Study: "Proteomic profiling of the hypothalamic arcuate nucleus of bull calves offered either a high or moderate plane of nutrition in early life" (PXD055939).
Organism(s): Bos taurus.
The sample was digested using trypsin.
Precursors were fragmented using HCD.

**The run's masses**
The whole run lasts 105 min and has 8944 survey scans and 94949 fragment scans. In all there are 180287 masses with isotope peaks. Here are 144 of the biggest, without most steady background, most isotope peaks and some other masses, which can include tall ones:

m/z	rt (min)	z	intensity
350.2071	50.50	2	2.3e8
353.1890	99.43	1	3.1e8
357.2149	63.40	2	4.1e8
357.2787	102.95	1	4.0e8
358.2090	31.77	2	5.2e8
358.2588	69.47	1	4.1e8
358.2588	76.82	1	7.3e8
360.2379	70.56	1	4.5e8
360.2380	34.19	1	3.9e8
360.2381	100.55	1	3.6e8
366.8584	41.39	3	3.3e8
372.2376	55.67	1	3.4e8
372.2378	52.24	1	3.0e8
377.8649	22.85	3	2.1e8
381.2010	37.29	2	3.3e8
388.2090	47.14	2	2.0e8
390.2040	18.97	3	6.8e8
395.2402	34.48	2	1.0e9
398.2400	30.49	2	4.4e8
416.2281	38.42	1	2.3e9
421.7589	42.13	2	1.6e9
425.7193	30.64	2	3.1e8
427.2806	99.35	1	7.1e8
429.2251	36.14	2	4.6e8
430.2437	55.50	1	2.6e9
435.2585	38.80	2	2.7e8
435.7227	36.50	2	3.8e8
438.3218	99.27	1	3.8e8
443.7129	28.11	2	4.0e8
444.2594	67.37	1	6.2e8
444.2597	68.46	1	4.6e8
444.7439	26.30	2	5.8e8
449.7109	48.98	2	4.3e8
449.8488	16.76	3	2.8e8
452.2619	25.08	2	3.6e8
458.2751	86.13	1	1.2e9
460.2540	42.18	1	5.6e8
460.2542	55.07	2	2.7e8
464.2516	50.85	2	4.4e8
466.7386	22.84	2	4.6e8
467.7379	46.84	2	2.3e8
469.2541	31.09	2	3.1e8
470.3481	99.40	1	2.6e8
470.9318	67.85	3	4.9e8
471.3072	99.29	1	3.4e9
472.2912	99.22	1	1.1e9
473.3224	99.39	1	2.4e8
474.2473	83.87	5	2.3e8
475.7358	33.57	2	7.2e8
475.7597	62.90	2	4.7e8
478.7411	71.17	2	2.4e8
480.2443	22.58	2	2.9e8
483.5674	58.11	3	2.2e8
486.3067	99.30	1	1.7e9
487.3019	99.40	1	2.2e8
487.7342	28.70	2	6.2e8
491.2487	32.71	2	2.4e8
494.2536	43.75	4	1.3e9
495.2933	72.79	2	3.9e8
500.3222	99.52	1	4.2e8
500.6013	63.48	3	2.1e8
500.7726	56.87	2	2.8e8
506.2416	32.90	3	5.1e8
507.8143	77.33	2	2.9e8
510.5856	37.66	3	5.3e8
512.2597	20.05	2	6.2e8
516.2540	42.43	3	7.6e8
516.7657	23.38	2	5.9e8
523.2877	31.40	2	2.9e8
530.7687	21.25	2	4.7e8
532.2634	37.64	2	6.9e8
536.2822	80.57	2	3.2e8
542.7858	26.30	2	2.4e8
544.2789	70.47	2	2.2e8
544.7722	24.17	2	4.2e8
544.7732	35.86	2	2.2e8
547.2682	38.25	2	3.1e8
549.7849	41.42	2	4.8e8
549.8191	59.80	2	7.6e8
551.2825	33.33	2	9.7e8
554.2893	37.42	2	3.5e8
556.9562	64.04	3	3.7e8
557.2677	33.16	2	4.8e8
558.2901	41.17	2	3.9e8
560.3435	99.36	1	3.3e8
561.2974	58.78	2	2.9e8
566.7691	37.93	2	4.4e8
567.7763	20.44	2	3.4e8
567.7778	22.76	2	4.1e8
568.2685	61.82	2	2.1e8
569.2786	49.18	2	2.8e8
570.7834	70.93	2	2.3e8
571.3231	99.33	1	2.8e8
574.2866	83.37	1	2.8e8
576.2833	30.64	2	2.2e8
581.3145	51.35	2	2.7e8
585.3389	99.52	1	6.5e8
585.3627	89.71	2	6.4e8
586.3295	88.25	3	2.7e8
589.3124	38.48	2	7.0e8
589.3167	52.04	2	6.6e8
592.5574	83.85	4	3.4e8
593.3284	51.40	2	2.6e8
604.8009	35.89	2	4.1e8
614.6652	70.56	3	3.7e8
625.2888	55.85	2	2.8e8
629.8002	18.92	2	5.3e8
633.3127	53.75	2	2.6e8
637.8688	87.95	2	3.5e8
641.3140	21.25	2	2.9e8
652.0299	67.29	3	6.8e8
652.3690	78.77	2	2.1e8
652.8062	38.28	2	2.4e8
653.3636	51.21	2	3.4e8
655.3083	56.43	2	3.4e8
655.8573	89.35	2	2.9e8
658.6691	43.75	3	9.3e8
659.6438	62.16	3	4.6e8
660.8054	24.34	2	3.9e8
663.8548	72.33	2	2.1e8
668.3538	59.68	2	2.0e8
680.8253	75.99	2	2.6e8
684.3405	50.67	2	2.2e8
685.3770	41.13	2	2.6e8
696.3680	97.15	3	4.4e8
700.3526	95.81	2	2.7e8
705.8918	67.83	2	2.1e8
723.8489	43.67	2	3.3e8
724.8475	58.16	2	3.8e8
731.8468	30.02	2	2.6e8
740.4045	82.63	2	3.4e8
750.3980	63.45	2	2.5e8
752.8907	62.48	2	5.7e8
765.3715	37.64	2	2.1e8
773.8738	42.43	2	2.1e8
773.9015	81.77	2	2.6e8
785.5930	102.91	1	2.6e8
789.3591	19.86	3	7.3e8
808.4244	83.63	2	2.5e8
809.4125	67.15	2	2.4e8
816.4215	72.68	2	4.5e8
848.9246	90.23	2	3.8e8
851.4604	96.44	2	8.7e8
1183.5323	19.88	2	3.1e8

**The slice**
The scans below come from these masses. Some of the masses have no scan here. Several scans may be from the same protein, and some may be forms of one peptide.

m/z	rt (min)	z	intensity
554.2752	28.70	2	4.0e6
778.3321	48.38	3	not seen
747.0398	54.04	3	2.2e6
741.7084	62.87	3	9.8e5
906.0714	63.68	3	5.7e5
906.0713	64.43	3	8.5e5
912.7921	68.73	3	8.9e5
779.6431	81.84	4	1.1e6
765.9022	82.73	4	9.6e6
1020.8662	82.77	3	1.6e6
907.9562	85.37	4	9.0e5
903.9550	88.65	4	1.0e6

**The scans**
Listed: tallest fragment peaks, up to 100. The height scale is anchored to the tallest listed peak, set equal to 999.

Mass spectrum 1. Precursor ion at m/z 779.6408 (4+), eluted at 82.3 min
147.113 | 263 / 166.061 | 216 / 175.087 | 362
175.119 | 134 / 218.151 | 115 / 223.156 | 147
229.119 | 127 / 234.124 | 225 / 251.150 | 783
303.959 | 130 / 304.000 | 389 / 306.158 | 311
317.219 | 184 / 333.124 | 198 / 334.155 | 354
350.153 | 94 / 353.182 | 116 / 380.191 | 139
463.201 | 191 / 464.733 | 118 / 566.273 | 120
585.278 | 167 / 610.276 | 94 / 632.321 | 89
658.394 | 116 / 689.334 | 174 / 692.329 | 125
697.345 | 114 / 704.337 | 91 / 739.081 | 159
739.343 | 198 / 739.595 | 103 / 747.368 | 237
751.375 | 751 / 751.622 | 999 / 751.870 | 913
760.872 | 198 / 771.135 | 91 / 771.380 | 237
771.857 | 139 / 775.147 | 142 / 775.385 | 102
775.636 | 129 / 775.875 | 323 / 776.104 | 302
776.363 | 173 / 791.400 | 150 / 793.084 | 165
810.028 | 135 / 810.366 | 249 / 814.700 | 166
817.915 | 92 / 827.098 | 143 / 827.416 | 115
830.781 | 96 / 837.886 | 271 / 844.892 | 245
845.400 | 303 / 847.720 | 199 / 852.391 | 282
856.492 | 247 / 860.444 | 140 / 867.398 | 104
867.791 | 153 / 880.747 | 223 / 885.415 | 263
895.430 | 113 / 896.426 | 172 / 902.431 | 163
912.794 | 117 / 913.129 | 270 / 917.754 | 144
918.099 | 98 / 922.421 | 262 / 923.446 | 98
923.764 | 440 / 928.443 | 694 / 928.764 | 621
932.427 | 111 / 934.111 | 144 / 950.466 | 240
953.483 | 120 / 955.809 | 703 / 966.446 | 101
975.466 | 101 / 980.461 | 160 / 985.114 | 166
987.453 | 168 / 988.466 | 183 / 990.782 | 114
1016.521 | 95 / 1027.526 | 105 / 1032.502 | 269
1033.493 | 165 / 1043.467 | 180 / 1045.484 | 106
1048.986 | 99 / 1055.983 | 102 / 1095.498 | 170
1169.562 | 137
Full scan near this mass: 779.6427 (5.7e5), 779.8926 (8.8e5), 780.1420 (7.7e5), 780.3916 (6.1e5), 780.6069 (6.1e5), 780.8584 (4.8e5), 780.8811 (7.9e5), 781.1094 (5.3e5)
Match: IHEEEVRELQEQLAQQQVHVEMDVAK
Match confidence: 90%
Identified fragments: 147.113 y1 | 218.151 y2 | 317.219 y3 | 692.329 y6 | 791.400 y7 | 464.733 y8²⁺ | 1027.526 y9 | 912.794 y23³⁺ | 955.809 y24³⁺ | 751.375 y25⁴⁺ | 251.150 b2 | 380.191 b3 | 632.321 b10²⁺ | 760.872 b12²⁺ | 697.345 y12-H2O²⁺ | 751.870 b12-H2O²⁺ | 223.156 a2 | 775.147 prec-H2O⁴⁺ | 775.385 prec-NH3⁴⁺ | 751.622 y25⁴⁺ isotope | 775.636 prec-NH3⁴⁺ isotope | 913.129 y23³⁺ isotope

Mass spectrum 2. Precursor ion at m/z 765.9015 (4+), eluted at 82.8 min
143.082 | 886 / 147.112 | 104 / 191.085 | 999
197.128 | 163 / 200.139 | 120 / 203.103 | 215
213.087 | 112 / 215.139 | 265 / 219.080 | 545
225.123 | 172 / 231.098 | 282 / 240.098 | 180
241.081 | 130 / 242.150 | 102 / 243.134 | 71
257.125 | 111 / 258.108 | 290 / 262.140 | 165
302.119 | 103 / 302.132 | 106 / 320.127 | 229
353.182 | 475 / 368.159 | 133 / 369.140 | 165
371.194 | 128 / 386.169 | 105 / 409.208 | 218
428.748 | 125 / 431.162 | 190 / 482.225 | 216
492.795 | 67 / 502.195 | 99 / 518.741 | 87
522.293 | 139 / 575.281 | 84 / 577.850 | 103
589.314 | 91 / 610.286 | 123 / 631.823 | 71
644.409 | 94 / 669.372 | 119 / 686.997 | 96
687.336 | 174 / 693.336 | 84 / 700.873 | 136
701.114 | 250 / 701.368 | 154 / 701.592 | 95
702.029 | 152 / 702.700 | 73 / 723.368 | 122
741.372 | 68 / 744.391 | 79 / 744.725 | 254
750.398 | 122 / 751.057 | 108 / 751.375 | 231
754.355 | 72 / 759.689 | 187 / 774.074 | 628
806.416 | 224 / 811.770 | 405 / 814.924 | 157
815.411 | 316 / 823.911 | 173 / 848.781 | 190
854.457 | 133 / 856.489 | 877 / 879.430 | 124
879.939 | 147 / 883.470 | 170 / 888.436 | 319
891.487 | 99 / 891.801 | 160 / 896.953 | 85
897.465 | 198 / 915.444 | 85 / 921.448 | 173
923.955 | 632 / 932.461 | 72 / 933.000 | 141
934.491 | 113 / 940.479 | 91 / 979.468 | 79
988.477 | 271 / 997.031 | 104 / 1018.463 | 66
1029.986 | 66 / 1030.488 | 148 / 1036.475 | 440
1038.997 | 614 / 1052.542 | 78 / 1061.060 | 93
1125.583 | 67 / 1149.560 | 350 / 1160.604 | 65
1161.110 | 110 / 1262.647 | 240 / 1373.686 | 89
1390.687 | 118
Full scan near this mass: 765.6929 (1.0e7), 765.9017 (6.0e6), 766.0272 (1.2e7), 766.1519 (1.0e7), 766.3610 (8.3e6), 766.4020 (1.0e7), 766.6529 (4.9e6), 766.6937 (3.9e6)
Match: ELQEQLAQQQVHVEMDVAKPDLTAALR
Match confidence: 99%
Identified fragments: 644.409 y6 | 856.489 y8 | 428.748 y8²⁺ | 492.795 y9²⁺ | 577.850 y11²⁺ | 883.470 y16²⁺ | 589.314 y16³⁺ | 933.000 y17²⁺ | 997.031 y18²⁺ | 1061.060 y19²⁺ | 750.398 y20³⁺ | 1160.604 y21²⁺ | 774.074 y21³⁺ | 811.770 y22³⁺ | 854.457 y23³⁺ | 897.465 y24³⁺ | 243.134 b2 | 371.194 b3 | 741.372 b6 | 940.479 b8 | 1038.997 b18²⁺ | 806.416 y15-NH3²⁺ | 1052.542 y19-NH3²⁺ | 225.123 b2-H2O | 353.182 b3-H2O | 482.225 b4-H2O | 610.286 b5-H2O | 723.368 b6-H2O | 1030.488 b18-NH3²⁺ | 215.139 a2 | 368.159 int QEQ-H2O | 386.169 int QEQ | 1161.110 y21²⁺ isotope

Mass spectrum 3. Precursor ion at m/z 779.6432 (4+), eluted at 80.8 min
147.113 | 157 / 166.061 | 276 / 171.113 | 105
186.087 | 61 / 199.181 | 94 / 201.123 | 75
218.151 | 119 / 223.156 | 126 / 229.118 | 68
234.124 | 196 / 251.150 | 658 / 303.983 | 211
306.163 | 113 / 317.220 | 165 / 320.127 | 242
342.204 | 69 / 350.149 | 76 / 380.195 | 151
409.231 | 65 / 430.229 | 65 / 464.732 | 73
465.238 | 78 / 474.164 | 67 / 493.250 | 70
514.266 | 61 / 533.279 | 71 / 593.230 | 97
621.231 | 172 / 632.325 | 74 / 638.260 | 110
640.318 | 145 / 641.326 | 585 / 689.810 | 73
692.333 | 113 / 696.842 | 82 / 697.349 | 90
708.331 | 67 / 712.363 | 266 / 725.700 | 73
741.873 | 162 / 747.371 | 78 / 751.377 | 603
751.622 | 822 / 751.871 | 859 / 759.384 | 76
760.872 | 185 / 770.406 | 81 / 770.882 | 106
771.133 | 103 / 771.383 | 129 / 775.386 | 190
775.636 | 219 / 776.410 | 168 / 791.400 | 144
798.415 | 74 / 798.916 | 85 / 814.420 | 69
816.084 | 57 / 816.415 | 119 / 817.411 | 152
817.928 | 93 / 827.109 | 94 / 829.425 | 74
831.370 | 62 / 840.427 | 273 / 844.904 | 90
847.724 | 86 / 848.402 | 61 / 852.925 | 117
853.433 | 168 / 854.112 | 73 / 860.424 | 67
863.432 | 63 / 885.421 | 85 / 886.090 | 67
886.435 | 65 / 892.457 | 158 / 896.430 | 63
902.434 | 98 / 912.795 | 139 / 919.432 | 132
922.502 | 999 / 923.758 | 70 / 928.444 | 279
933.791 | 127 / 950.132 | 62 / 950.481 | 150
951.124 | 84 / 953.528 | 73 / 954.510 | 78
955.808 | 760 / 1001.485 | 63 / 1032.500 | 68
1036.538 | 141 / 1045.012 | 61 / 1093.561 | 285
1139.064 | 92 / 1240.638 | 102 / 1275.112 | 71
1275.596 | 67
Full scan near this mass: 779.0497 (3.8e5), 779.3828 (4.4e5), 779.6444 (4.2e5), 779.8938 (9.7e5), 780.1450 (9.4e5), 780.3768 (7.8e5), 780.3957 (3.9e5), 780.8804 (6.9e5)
Same precursor as scan 1, but 2 min earlier. Shared peaks include scan 1's y2, y3, y6, y7, y8²⁺, y23³⁺, y24³⁺ and y25⁴⁺.
Match: IHEEEVRELQEQLAQQQVHVEMDVAK
Match confidence: 99%
Identified fragments: 147.113 y1 | 218.151 y2 | 317.220 y3 | 692.333 y6 | 791.400 y7 | 928.444 y8 | 464.732 y8²⁺ | 514.266 y9²⁺ | 741.873 y13²⁺ | 798.415 y14²⁺ | 912.795 y23³⁺ | 955.808 y24³⁺ | 1001.485 y25³⁺ | 751.377 y25⁴⁺ | 251.150 b2 | 380.195 b3 | 632.325 b10²⁺ | 696.842 b11²⁺ | 760.872 b12²⁺ | 817.411 b13²⁺ | 852.925 b14²⁺ | 1045.012 b17²⁺ | 933.791 b23³⁺ | 201.123 y2-NH3 | 697.349 y12-H2O²⁺ | 853.433 y15-H2O²⁺ | 751.871 b12-H2O²⁺ | 223.156 a2 | 775.386 prec-NH3⁴⁺ | 493.250 int QQVH | 465.238 y8²⁺ isotope | 751.622 y25⁴⁺ isotope | 775.636 prec-NH3⁴⁺ isotope | 798.916 y14²⁺ isotope

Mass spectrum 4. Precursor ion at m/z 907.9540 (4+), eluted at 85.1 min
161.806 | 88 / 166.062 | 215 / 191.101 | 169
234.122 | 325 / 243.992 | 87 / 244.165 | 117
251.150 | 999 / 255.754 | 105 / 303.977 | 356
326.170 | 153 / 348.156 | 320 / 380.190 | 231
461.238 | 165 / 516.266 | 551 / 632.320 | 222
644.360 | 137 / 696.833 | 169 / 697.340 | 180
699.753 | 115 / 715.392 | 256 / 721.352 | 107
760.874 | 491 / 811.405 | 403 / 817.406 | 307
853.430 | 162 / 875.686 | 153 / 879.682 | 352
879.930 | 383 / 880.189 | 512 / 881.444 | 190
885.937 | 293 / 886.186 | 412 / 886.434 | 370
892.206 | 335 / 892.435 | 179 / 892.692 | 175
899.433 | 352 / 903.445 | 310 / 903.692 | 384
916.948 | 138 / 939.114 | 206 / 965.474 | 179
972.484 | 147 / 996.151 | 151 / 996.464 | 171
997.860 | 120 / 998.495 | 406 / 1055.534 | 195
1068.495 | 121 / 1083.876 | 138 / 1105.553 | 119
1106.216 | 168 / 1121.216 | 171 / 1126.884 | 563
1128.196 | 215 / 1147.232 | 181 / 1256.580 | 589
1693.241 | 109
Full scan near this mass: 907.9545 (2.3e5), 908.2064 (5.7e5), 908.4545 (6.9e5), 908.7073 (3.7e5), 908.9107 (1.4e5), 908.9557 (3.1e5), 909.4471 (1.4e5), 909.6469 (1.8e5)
Against scan 3, this peptide measures about 513.24 Da heavier. Shared peaks include that scan's b2, b3, b10²⁺, b11²⁺, b12²⁺ and b13²⁺. Moved by the same mass, divided by the ion's charge: scan 3's y8²⁺ to 721.352 (y13²⁺ here), y13²⁺ to 998.495 (y18²⁺ here), y23³⁺ to 1083.876 (y28³⁺ here), y24³⁺ to 1126.884 (y29³⁺ here), y25⁴⁺ to 879.682 (y30⁴⁺ here).
Match: IHEEEVRELQEQLAQQQVHVEM(+15.99)DVAKPDLTA
Match confidence: 90%
Identified fragments: 191.101 y2 | 516.266 y5 | 644.360 y6 | 715.392 y7 | 721.352 y13²⁺ | 998.495 y18²⁺ | 997.860 y26³⁺ | 1083.876 y28³⁺ | 1126.884 y29³⁺ | 879.682 y30⁴⁺ | 251.150 b2 | 380.190 b3 | 632.320 b10²⁺ | 696.833 b11²⁺ | 760.874 b12²⁺ | 817.406 b13²⁺ | 916.948 b15²⁺ | 939.114 b23³⁺ | 972.484 b16-NH3²⁺ | 903.445 prec-H2O⁴⁺ | 903.692 prec-NH3⁴⁺ | 326.170 int PDL | 697.340 b11²⁺ isotope | 879.930 y30⁴⁺ isotope

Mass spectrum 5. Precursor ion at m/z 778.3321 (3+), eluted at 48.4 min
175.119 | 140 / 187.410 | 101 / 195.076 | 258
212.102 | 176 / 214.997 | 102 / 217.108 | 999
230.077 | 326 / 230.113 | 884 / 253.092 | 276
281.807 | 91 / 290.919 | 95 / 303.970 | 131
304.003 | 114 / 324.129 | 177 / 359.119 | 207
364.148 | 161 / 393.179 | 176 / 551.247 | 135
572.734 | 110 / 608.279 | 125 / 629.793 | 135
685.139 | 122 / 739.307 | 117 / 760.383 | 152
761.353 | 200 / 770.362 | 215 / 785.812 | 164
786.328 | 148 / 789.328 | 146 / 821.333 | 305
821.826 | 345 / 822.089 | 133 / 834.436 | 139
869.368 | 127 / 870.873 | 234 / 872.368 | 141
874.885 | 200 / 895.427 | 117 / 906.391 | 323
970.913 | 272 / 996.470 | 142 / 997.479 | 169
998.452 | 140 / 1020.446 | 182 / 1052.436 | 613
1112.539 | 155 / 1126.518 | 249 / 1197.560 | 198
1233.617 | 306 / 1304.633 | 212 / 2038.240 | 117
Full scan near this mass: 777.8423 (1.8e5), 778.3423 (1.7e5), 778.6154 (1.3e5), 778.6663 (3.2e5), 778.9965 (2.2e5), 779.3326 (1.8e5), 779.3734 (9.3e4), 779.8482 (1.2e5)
Match: TQYEAVASSNM(+15.99)HEAEEW(+15.99)YR
Match confidence: 35%
Identified fragments: 175.119 y1 | 869.368 y6 | 785.812 y12²⁺ | 821.333 y13²⁺ | 870.873 y14²⁺ | 906.391 y15²⁺ | 970.913 y16²⁺ | 1052.436 y17²⁺ | 230.113 b2 | 393.179 b3 | 1020.446 y17-CH4SO²⁺ | 212.102 b2-H2O | 364.148 int YEA

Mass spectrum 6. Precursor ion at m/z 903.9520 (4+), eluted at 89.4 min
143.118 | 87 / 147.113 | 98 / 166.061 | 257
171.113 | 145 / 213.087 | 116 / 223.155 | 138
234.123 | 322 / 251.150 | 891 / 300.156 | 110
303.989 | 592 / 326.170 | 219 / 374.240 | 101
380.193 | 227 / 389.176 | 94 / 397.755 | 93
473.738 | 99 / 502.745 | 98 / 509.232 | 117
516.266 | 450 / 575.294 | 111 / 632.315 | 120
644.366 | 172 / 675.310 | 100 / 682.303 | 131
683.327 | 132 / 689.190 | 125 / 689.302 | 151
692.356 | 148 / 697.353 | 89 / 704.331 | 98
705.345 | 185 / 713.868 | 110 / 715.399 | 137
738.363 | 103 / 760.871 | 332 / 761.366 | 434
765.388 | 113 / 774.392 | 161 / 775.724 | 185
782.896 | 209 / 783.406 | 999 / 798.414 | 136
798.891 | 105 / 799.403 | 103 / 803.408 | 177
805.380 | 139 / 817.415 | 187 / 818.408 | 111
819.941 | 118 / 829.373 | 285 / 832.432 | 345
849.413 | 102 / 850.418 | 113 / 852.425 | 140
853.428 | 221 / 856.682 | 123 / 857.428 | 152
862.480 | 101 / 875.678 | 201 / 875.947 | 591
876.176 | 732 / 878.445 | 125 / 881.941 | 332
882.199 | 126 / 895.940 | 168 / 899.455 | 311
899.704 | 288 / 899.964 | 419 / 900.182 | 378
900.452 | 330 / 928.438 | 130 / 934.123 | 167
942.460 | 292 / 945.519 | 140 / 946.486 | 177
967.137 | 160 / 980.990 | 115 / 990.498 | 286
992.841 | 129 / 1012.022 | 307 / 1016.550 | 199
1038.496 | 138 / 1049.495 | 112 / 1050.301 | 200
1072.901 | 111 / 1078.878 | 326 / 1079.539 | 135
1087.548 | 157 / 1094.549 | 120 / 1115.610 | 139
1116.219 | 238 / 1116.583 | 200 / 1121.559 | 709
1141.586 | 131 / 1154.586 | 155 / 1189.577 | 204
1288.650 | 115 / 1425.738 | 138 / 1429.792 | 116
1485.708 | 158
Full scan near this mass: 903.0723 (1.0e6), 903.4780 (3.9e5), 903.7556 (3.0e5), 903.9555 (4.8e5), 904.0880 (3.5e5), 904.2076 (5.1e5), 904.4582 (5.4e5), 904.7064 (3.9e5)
Relative to scan 4, this peptide measures about 16.01 Da lighter. Shared peaks include that scan's b2, b3, b10²⁺, b12²⁺, b13²⁺, y5, y6 and y7. Shifted by that mass, divided by the ion's charge: that scan's y18²⁺ to 990.498, y29³⁺ to 1121.559, y30⁴⁺ to 875.678.
Match: IHEEEVRELQEQLAQQQVHVEMDVAKPDLTA
Match confidence: 90%
Identified fragments: 516.266 y5 | 644.366 y6 | 715.399 y7 | 1189.577 y11 | 1288.650 y12 | 990.498 y18²⁺ | 1121.559 y29³⁺ | 875.678 y30⁴⁺ | 251.150 b2 | 380.193 b3 | 509.232 b4 | 632.315 b10²⁺ | 760.871 b12²⁺ | 817.415 b13²⁺ | 980.990 b16²⁺ | 1094.549 b18²⁺ | 775.724 b19³⁺ | 818.408 y15-NH3²⁺ | 881.941 y16-H2O²⁺ | 502.745 b8-H2O²⁺ | 223.155 a2 | 899.455 prec-H2O⁴⁺ | 899.704 prec-NH3⁴⁺ | 326.170 int PDL | 761.366 b12²⁺ isotope

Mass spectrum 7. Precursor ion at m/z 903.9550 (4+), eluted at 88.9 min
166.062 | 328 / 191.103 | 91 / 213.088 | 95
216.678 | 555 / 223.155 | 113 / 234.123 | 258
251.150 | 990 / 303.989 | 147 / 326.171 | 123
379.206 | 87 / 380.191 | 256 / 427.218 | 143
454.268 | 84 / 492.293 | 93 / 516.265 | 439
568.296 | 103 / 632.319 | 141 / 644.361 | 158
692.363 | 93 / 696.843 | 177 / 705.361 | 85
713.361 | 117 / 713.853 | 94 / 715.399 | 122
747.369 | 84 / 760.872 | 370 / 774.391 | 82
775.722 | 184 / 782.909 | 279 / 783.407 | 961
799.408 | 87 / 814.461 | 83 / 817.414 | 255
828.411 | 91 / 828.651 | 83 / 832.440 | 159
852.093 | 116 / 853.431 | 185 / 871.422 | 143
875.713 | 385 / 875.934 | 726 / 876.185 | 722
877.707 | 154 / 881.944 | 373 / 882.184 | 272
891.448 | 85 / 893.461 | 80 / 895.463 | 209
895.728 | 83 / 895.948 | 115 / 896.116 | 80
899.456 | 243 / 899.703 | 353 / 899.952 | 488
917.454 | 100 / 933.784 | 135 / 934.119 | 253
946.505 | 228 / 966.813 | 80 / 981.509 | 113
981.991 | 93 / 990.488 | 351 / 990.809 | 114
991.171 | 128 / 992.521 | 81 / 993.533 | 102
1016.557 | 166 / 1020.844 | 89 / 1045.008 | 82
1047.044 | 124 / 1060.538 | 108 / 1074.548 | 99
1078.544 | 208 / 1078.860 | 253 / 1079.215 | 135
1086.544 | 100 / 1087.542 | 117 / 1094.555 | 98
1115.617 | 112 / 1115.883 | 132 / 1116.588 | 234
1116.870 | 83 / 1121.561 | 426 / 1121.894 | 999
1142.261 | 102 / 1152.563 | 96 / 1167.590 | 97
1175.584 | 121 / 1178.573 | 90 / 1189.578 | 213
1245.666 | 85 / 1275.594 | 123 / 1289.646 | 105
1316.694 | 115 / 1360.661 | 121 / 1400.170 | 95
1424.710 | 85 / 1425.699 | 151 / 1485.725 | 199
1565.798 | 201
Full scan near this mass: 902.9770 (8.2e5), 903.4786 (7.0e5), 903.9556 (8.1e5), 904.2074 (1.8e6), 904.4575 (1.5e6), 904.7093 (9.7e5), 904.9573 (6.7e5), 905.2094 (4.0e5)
The same precursor as scan 6. The peaks in common include that scan's b18²⁺, b19³⁺, y5, y6, y7, y11, y18²⁺ and y29³⁺.
Match: IHEEEVRELQEQLAQQQVHVEMDVAKPDLTA
Match confidence: 99%
Identified fragments: 191.103 y2 | 516.265 y5 | 644.361 y6 | 715.399 y7 | 814.461 y8 | 1060.538 y10 | 1189.578 y11 | 1425.699 y13 | 713.361 y13²⁺ | 990.488 y18²⁺ | 1047.044 y19²⁺ | 1175.584 y21²⁺ | 1360.661 y24²⁺ | 992.521 y26³⁺ | 1078.544 y28³⁺ | 1121.561 y29³⁺ | 251.150 b2 | 380.191 b3 | 893.461 b7 | 568.296 b9²⁺ | 632.319 b10²⁺ | 696.843 b11²⁺ | 760.872 b12²⁺ | 817.414 b13²⁺ | 1045.008 b17²⁺ | 1094.555 b18²⁺ | 775.722 b19³⁺ | 1400.170 b23²⁺ | 933.784 b23³⁺ | 966.813 b24³⁺ | 881.944 y16-H2O²⁺ | 981.509 y18-H2O²⁺ | 981.991 y18-NH3²⁺ | 223.155 a2 | 899.456 prec-H2O⁴⁺ | 899.703 prec-NH3⁴⁺ | 326.171 int PDL | 427.218 int PDLT | 454.268 int KPDL | 899.952 prec-NH3⁴⁺ isotope | 934.119 b23³⁺ isotope | 1121.894 y29³⁺ isotope

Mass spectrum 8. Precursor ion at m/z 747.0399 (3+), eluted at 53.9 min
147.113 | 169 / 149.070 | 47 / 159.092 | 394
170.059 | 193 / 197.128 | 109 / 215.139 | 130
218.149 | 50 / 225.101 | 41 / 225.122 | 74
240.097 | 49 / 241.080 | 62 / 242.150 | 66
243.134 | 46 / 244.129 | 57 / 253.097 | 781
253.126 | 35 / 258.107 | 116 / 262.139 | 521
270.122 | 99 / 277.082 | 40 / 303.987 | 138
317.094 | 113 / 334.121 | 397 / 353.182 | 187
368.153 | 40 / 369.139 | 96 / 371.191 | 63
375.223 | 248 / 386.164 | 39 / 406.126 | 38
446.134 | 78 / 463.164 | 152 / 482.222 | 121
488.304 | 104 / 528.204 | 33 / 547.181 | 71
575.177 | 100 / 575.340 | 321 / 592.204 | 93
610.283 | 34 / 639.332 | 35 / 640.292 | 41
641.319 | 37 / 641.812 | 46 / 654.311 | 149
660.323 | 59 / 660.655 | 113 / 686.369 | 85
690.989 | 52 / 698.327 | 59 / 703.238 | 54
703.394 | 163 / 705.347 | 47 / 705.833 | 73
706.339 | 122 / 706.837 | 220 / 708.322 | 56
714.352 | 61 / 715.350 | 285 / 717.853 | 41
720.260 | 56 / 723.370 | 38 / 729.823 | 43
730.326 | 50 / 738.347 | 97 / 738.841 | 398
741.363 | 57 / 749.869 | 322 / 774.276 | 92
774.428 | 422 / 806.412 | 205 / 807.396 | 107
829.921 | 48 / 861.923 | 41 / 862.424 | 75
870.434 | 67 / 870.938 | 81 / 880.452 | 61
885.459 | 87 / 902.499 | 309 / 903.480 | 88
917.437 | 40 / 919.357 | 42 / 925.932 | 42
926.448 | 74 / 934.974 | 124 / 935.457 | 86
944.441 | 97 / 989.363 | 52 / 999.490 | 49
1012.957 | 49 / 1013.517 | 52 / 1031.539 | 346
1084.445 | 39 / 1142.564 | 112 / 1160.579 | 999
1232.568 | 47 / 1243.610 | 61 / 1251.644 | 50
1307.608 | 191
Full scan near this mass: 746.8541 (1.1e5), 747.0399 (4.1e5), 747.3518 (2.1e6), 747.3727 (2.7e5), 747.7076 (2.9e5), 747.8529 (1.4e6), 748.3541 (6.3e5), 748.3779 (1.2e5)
Against scan 2, the neutral mass is about 821.48 Da lighter. The peaks in common include scan 2's b2 and b3. Shifted by that mass, divided by the ion's charge: scan 2's y21²⁺ to 749.869 (y13²⁺ here).
Match: ELQEQLAQQQVHVEM(+15.99)DVAK
Match confidence: 99%
Identified fragments: 147.113 y1 | 218.149 y2 | 708.322 y6 | 807.396 y7 | 944.441 y8 | 714.352 y12²⁺ | 749.869 y13²⁺ | 806.412 y14²⁺ | 870.434 y15²⁺ | 934.974 y16²⁺ | 243.134 b2 | 371.191 b3 | 880.452 y8-CH4SO | 926.448 y8-H2O | 641.319 y11-H2O²⁺ | 641.812 y11-NH3²⁺ | 705.347 y12-H2O²⁺ | 705.833 y12-NH3²⁺ | 861.923 y15-NH3²⁺ | 225.122 b2-H2O | 353.182 b3-H2O | 482.222 b4-H2O | 610.283 b5-H2O | 723.370 b6-H2O | 215.139 a2 | 706.339 y12-NH3²⁺ isotope | 862.424 y15-NH3²⁺ isotope | 870.938 y15²⁺ isotope

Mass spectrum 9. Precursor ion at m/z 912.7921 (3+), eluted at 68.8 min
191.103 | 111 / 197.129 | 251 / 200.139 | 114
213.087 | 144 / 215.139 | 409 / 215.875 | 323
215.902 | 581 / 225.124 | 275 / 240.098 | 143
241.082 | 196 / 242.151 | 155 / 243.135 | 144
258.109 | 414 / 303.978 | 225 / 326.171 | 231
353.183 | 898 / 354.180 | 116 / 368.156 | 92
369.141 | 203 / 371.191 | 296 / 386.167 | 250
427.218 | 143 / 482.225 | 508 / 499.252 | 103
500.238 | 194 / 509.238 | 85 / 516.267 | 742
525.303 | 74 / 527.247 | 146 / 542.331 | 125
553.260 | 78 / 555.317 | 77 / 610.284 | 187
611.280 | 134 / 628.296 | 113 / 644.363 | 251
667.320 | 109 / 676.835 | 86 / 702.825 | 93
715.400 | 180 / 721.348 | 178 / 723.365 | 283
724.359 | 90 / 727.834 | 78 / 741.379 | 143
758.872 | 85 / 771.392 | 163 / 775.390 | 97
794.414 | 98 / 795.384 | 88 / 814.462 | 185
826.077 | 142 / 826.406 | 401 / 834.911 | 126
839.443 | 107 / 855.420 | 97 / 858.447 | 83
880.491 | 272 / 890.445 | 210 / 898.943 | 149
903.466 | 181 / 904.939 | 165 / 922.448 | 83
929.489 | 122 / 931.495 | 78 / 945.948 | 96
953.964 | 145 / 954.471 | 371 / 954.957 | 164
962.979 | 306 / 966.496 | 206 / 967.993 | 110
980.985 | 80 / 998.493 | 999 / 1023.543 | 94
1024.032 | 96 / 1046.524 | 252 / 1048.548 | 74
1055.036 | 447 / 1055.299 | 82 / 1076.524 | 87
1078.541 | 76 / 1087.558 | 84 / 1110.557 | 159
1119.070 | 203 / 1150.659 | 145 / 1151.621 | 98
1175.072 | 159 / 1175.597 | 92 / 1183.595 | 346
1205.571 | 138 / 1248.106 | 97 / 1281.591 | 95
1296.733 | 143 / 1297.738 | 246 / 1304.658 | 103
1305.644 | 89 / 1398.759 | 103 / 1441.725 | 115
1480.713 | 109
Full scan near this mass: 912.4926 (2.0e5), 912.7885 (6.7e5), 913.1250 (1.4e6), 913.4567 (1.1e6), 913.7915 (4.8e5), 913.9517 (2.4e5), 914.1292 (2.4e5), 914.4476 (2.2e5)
Compared with scan 8, this peptide measures about 497.26 Da heavier. The peaks in common include scan 8's b2 and b3. Moved by the same mass: scan 8's y1 to 644.363 (y6 here), y2 to 715.400 (y7 here), y6 to 1205.571 (y11 here), y7 to 1304.658 (y12 here), y8 to 1441.725 (y13 here).
Match: ELQEQLAQQQVHVEM(+15.99)DVAKPDLTA
Match confidence: 99%
Identified fragments: 191.103 y2 | 516.267 y5 | 644.363 y6 | 715.400 y7 | 814.462 y8 | 929.489 y9 | 1076.524 y10 | 1205.571 y11 | 1304.658 y12 | 1441.725 y13 | 721.348 y13²⁺ | 834.911 y15²⁺ | 898.943 y16²⁺ | 962.979 y17²⁺ | 998.493 y18²⁺ | 1055.036 y19²⁺ | 1119.070 y20²⁺ | 1183.595 y21²⁺ | 243.135 b2 | 371.191 b3 | 500.238 b4 | 628.296 b5 | 741.379 b6 | 826.406 y15-NH3²⁺ | 890.445 y16-NH3²⁺ | 953.964 y17-H2O²⁺ | 954.471 y17-NH3²⁺ | 966.496 y18-CH4SO²⁺ | 1046.524 y19-NH3²⁺ | 1110.557 y20-NH3²⁺ | 1175.072 y21-NH3²⁺ | 225.124 b2-H2O | 353.183 b3-H2O | 482.225 b4-H2O | 610.284 b5-H2O | 723.365 b6-H2O | 724.359 b6-NH3 | 794.414 b7-H2O | 795.384 b7-NH3 | 922.448 b8-H2O | 215.139 a2 | 200.139 int AK | 213.087 int PD | 240.098 int QE-H2O | 242.151 int LQ | 258.109 int QE | 326.171 int PDL | 368.156 int QEQ-H2O | 386.167 int QEQ | 427.218 int PDLT | 499.252 int LQEQ

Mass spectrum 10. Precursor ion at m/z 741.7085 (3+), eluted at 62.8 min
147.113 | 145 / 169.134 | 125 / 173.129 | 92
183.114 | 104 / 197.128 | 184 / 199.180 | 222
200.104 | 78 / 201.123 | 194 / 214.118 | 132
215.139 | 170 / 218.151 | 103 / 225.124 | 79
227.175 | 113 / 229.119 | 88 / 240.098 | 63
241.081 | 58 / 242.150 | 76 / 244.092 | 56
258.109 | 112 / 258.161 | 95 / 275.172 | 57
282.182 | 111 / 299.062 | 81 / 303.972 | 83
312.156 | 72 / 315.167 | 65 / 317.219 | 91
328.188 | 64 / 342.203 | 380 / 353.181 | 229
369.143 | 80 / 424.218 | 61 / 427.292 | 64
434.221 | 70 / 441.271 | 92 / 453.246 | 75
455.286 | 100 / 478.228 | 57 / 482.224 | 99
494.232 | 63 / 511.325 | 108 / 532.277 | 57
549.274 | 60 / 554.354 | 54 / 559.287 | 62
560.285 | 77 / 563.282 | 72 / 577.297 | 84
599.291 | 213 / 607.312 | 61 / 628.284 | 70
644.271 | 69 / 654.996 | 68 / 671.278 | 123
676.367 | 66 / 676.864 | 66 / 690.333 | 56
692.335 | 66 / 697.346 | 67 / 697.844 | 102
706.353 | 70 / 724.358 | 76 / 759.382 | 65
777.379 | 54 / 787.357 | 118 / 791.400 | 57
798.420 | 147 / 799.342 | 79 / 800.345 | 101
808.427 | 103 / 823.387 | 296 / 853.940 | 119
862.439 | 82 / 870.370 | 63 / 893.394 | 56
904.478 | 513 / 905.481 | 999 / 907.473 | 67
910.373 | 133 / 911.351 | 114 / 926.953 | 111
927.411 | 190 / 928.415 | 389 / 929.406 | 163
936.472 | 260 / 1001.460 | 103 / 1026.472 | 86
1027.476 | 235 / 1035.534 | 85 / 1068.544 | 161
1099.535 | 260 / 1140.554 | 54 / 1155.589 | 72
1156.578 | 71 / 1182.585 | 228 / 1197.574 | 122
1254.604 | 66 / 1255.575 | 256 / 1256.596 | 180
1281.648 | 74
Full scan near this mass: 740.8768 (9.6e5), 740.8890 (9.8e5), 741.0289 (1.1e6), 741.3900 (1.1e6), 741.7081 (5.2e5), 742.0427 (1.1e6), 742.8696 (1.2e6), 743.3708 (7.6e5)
Compared with scan 8, the neutral mass is about 15.99 Da lighter. Shared peaks include that scan's y1 and y2. Moved by the same mass, divided by the ion's charge: that scan's y6 to 692.335, y7 to 791.400, y12²⁺ to 706.353, y14²⁺ to 798.420, y15²⁺ to 862.439.
Match: ELQEQLAQQQVHVEMDVAK
Match confidence: 98%
Identified fragments: 147.113 y1 | 218.151 y2 | 317.219 y3 | 563.282 y5 | 692.335 y6 | 791.400 y7 | 1155.589 y10 | 706.353 y12²⁺ | 798.420 y14²⁺ | 862.439 y15²⁺ | 926.953 y16²⁺ | 628.284 b5 | 1068.544 b9 | 201.123 y2-NH3 | 697.346 y12-H2O²⁺ | 697.844 y12-NH3²⁺ | 853.940 y15-NH3²⁺ | 225.124 b2-H2O | 353.181 b3-H2O | 482.224 b4-H2O | 724.358 b6-NH3 | 215.139 a2

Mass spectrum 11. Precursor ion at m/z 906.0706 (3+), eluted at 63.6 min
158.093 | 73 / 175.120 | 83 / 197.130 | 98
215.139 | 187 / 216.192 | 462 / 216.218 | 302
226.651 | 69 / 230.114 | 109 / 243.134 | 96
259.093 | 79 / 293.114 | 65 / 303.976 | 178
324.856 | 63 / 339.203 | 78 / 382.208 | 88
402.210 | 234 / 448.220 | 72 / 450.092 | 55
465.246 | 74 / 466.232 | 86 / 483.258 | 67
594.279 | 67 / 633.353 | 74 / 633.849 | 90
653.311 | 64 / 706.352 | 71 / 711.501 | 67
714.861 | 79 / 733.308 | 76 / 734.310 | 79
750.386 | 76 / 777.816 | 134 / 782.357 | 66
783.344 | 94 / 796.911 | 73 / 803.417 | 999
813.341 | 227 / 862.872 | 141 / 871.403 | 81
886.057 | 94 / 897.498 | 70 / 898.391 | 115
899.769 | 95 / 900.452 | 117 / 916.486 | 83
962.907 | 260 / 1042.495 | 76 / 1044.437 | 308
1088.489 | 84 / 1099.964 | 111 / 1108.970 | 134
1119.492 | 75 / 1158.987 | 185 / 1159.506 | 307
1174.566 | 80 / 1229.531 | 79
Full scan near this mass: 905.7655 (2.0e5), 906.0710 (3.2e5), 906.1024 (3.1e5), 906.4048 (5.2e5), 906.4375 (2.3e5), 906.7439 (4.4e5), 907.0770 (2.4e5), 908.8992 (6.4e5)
Match: EIRTQ(+0.98)YEAVASSNM(+15.99)HEAEEWYR
Match confidence: 80%
Close rivals: EIRTQYEAVASSNM(+15.99)HEAEEWYR isolated at M+1 (confidence 10%)
Identified fragments for the leading candidate: 175.120 y1 | 653.311 y4 | 782.357 y5 | 1119.492 y8 | 734.310 y11²⁺ | 777.816 y12²⁺ | 813.341 y13²⁺ | 862.872 y14²⁺ | 898.391 y15²⁺ | 962.907 y16²⁺ | 1044.437 y17²⁺ | 1108.970 y18²⁺ | 1159.506 y19²⁺ | 243.134 b2 | 158.093 y1-NH3 | 1099.964 y18-H2O²⁺ | 382.208 b3-NH3 | 483.258 b4-NH3 | 215.139 a2

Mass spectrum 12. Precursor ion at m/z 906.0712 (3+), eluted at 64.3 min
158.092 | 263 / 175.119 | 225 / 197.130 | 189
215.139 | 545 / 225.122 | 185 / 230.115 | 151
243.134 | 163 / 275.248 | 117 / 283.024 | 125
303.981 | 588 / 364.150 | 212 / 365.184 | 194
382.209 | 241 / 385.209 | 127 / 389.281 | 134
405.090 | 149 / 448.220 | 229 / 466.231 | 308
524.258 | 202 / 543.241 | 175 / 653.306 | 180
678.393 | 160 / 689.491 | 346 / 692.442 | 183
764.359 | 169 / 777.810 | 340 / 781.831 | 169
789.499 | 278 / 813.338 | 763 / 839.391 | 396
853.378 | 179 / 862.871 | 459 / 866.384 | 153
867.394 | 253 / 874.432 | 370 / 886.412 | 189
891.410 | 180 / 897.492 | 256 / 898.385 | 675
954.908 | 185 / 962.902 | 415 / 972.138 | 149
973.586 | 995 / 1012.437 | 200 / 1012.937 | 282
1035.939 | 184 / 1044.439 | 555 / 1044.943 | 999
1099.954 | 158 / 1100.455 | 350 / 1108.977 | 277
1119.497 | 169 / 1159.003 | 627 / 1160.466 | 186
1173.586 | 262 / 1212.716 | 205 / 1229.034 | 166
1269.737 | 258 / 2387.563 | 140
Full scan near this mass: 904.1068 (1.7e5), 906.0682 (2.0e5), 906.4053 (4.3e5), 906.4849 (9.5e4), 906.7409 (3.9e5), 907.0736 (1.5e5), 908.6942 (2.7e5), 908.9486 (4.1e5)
Match: EIRTQYEAVASSNM(+15.99)HEAEEWYR isolated at M+1
Match confidence: 80%
Close rivals: EIRTQ(+0.98)YEAVASSNM(+15.99)HEAEEWYR (confidence 10%)
Identified fragments for the leading candidate: 175.119 y1 | 524.258 y3 | 653.306 y4 | 853.378 y6 | 1119.497 y8 | 777.810 y12²⁺ | 813.338 y13²⁺ | 862.871 y14²⁺ | 898.385 y15²⁺ | 962.902 y16²⁺ | 1044.439 y17²⁺ | 1159.003 y19²⁺ | 243.134 b2 | 867.394 b15²⁺ | 158.092 y1-NH3 | 866.384 y15-CH4SO²⁺ | 1012.437 y17-CH4SO²⁺ | 1035.939 y17-NH3²⁺ | 1099.954 y18-NH3²⁺ | 225.122 b2-H2O | 382.209 b3-NH3 | 215.139 a2 | 364.150 int YEA | 1012.937 y17-CH4SO²⁺ isotope | 1044.943 y17²⁺ isotope | 1100.455 y18-NH3²⁺ isotope

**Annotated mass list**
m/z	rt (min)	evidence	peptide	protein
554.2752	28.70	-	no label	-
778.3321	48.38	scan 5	TQYEAVASSNM(+15.99)HEAEEW(+15.99)YR (only a guess)	GFAP, if the peptide is right
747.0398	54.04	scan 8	ELQEQLAQQQVHVEM(+15.99)DVAK	GFAP
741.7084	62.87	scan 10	ELQEQLAQQQVHVEMDVAK	GFAP
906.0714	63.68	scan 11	EIRTQ(+0.98)YEAVASSNM(+15.99)HEAEEWYR (uncertain)	GFAP
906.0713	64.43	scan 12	EIRTQYEAVASSNM(+15.99)HEAEEWYR isolated at M+1 (uncertain)	GFAP
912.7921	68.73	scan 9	ELQEQLAQQQVHVEM(+15.99)DVAKPDLTA	GFAP
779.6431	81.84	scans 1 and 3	IHEEEVRELQEQLAQQQVHVEMDVAK	GFAP
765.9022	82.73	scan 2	ELQEQLAQQQVHVEMDVAKPDLTAALR	GFAP
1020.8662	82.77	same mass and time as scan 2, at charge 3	ELQEQLAQQQVHVEMDVAKPDLTAALR	GFAP
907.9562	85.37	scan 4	IHEEEVRELQEQLAQQQVHVEM(+15.99)DVAKPDLTA	GFAP
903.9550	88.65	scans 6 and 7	IHEEEVRELQEQLAQQQVHVEMDVAKPDLTA	GFAP

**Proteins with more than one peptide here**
- Scans 1, 2, 3, 4, 6, 7, 8, 9, 10, 11 and 12: 6 peptides of Glial fibrillary acidic protein (GFAP, Q28115). These scans cover residues 199-254 of its 428 residues. Scan 5 may belong here too.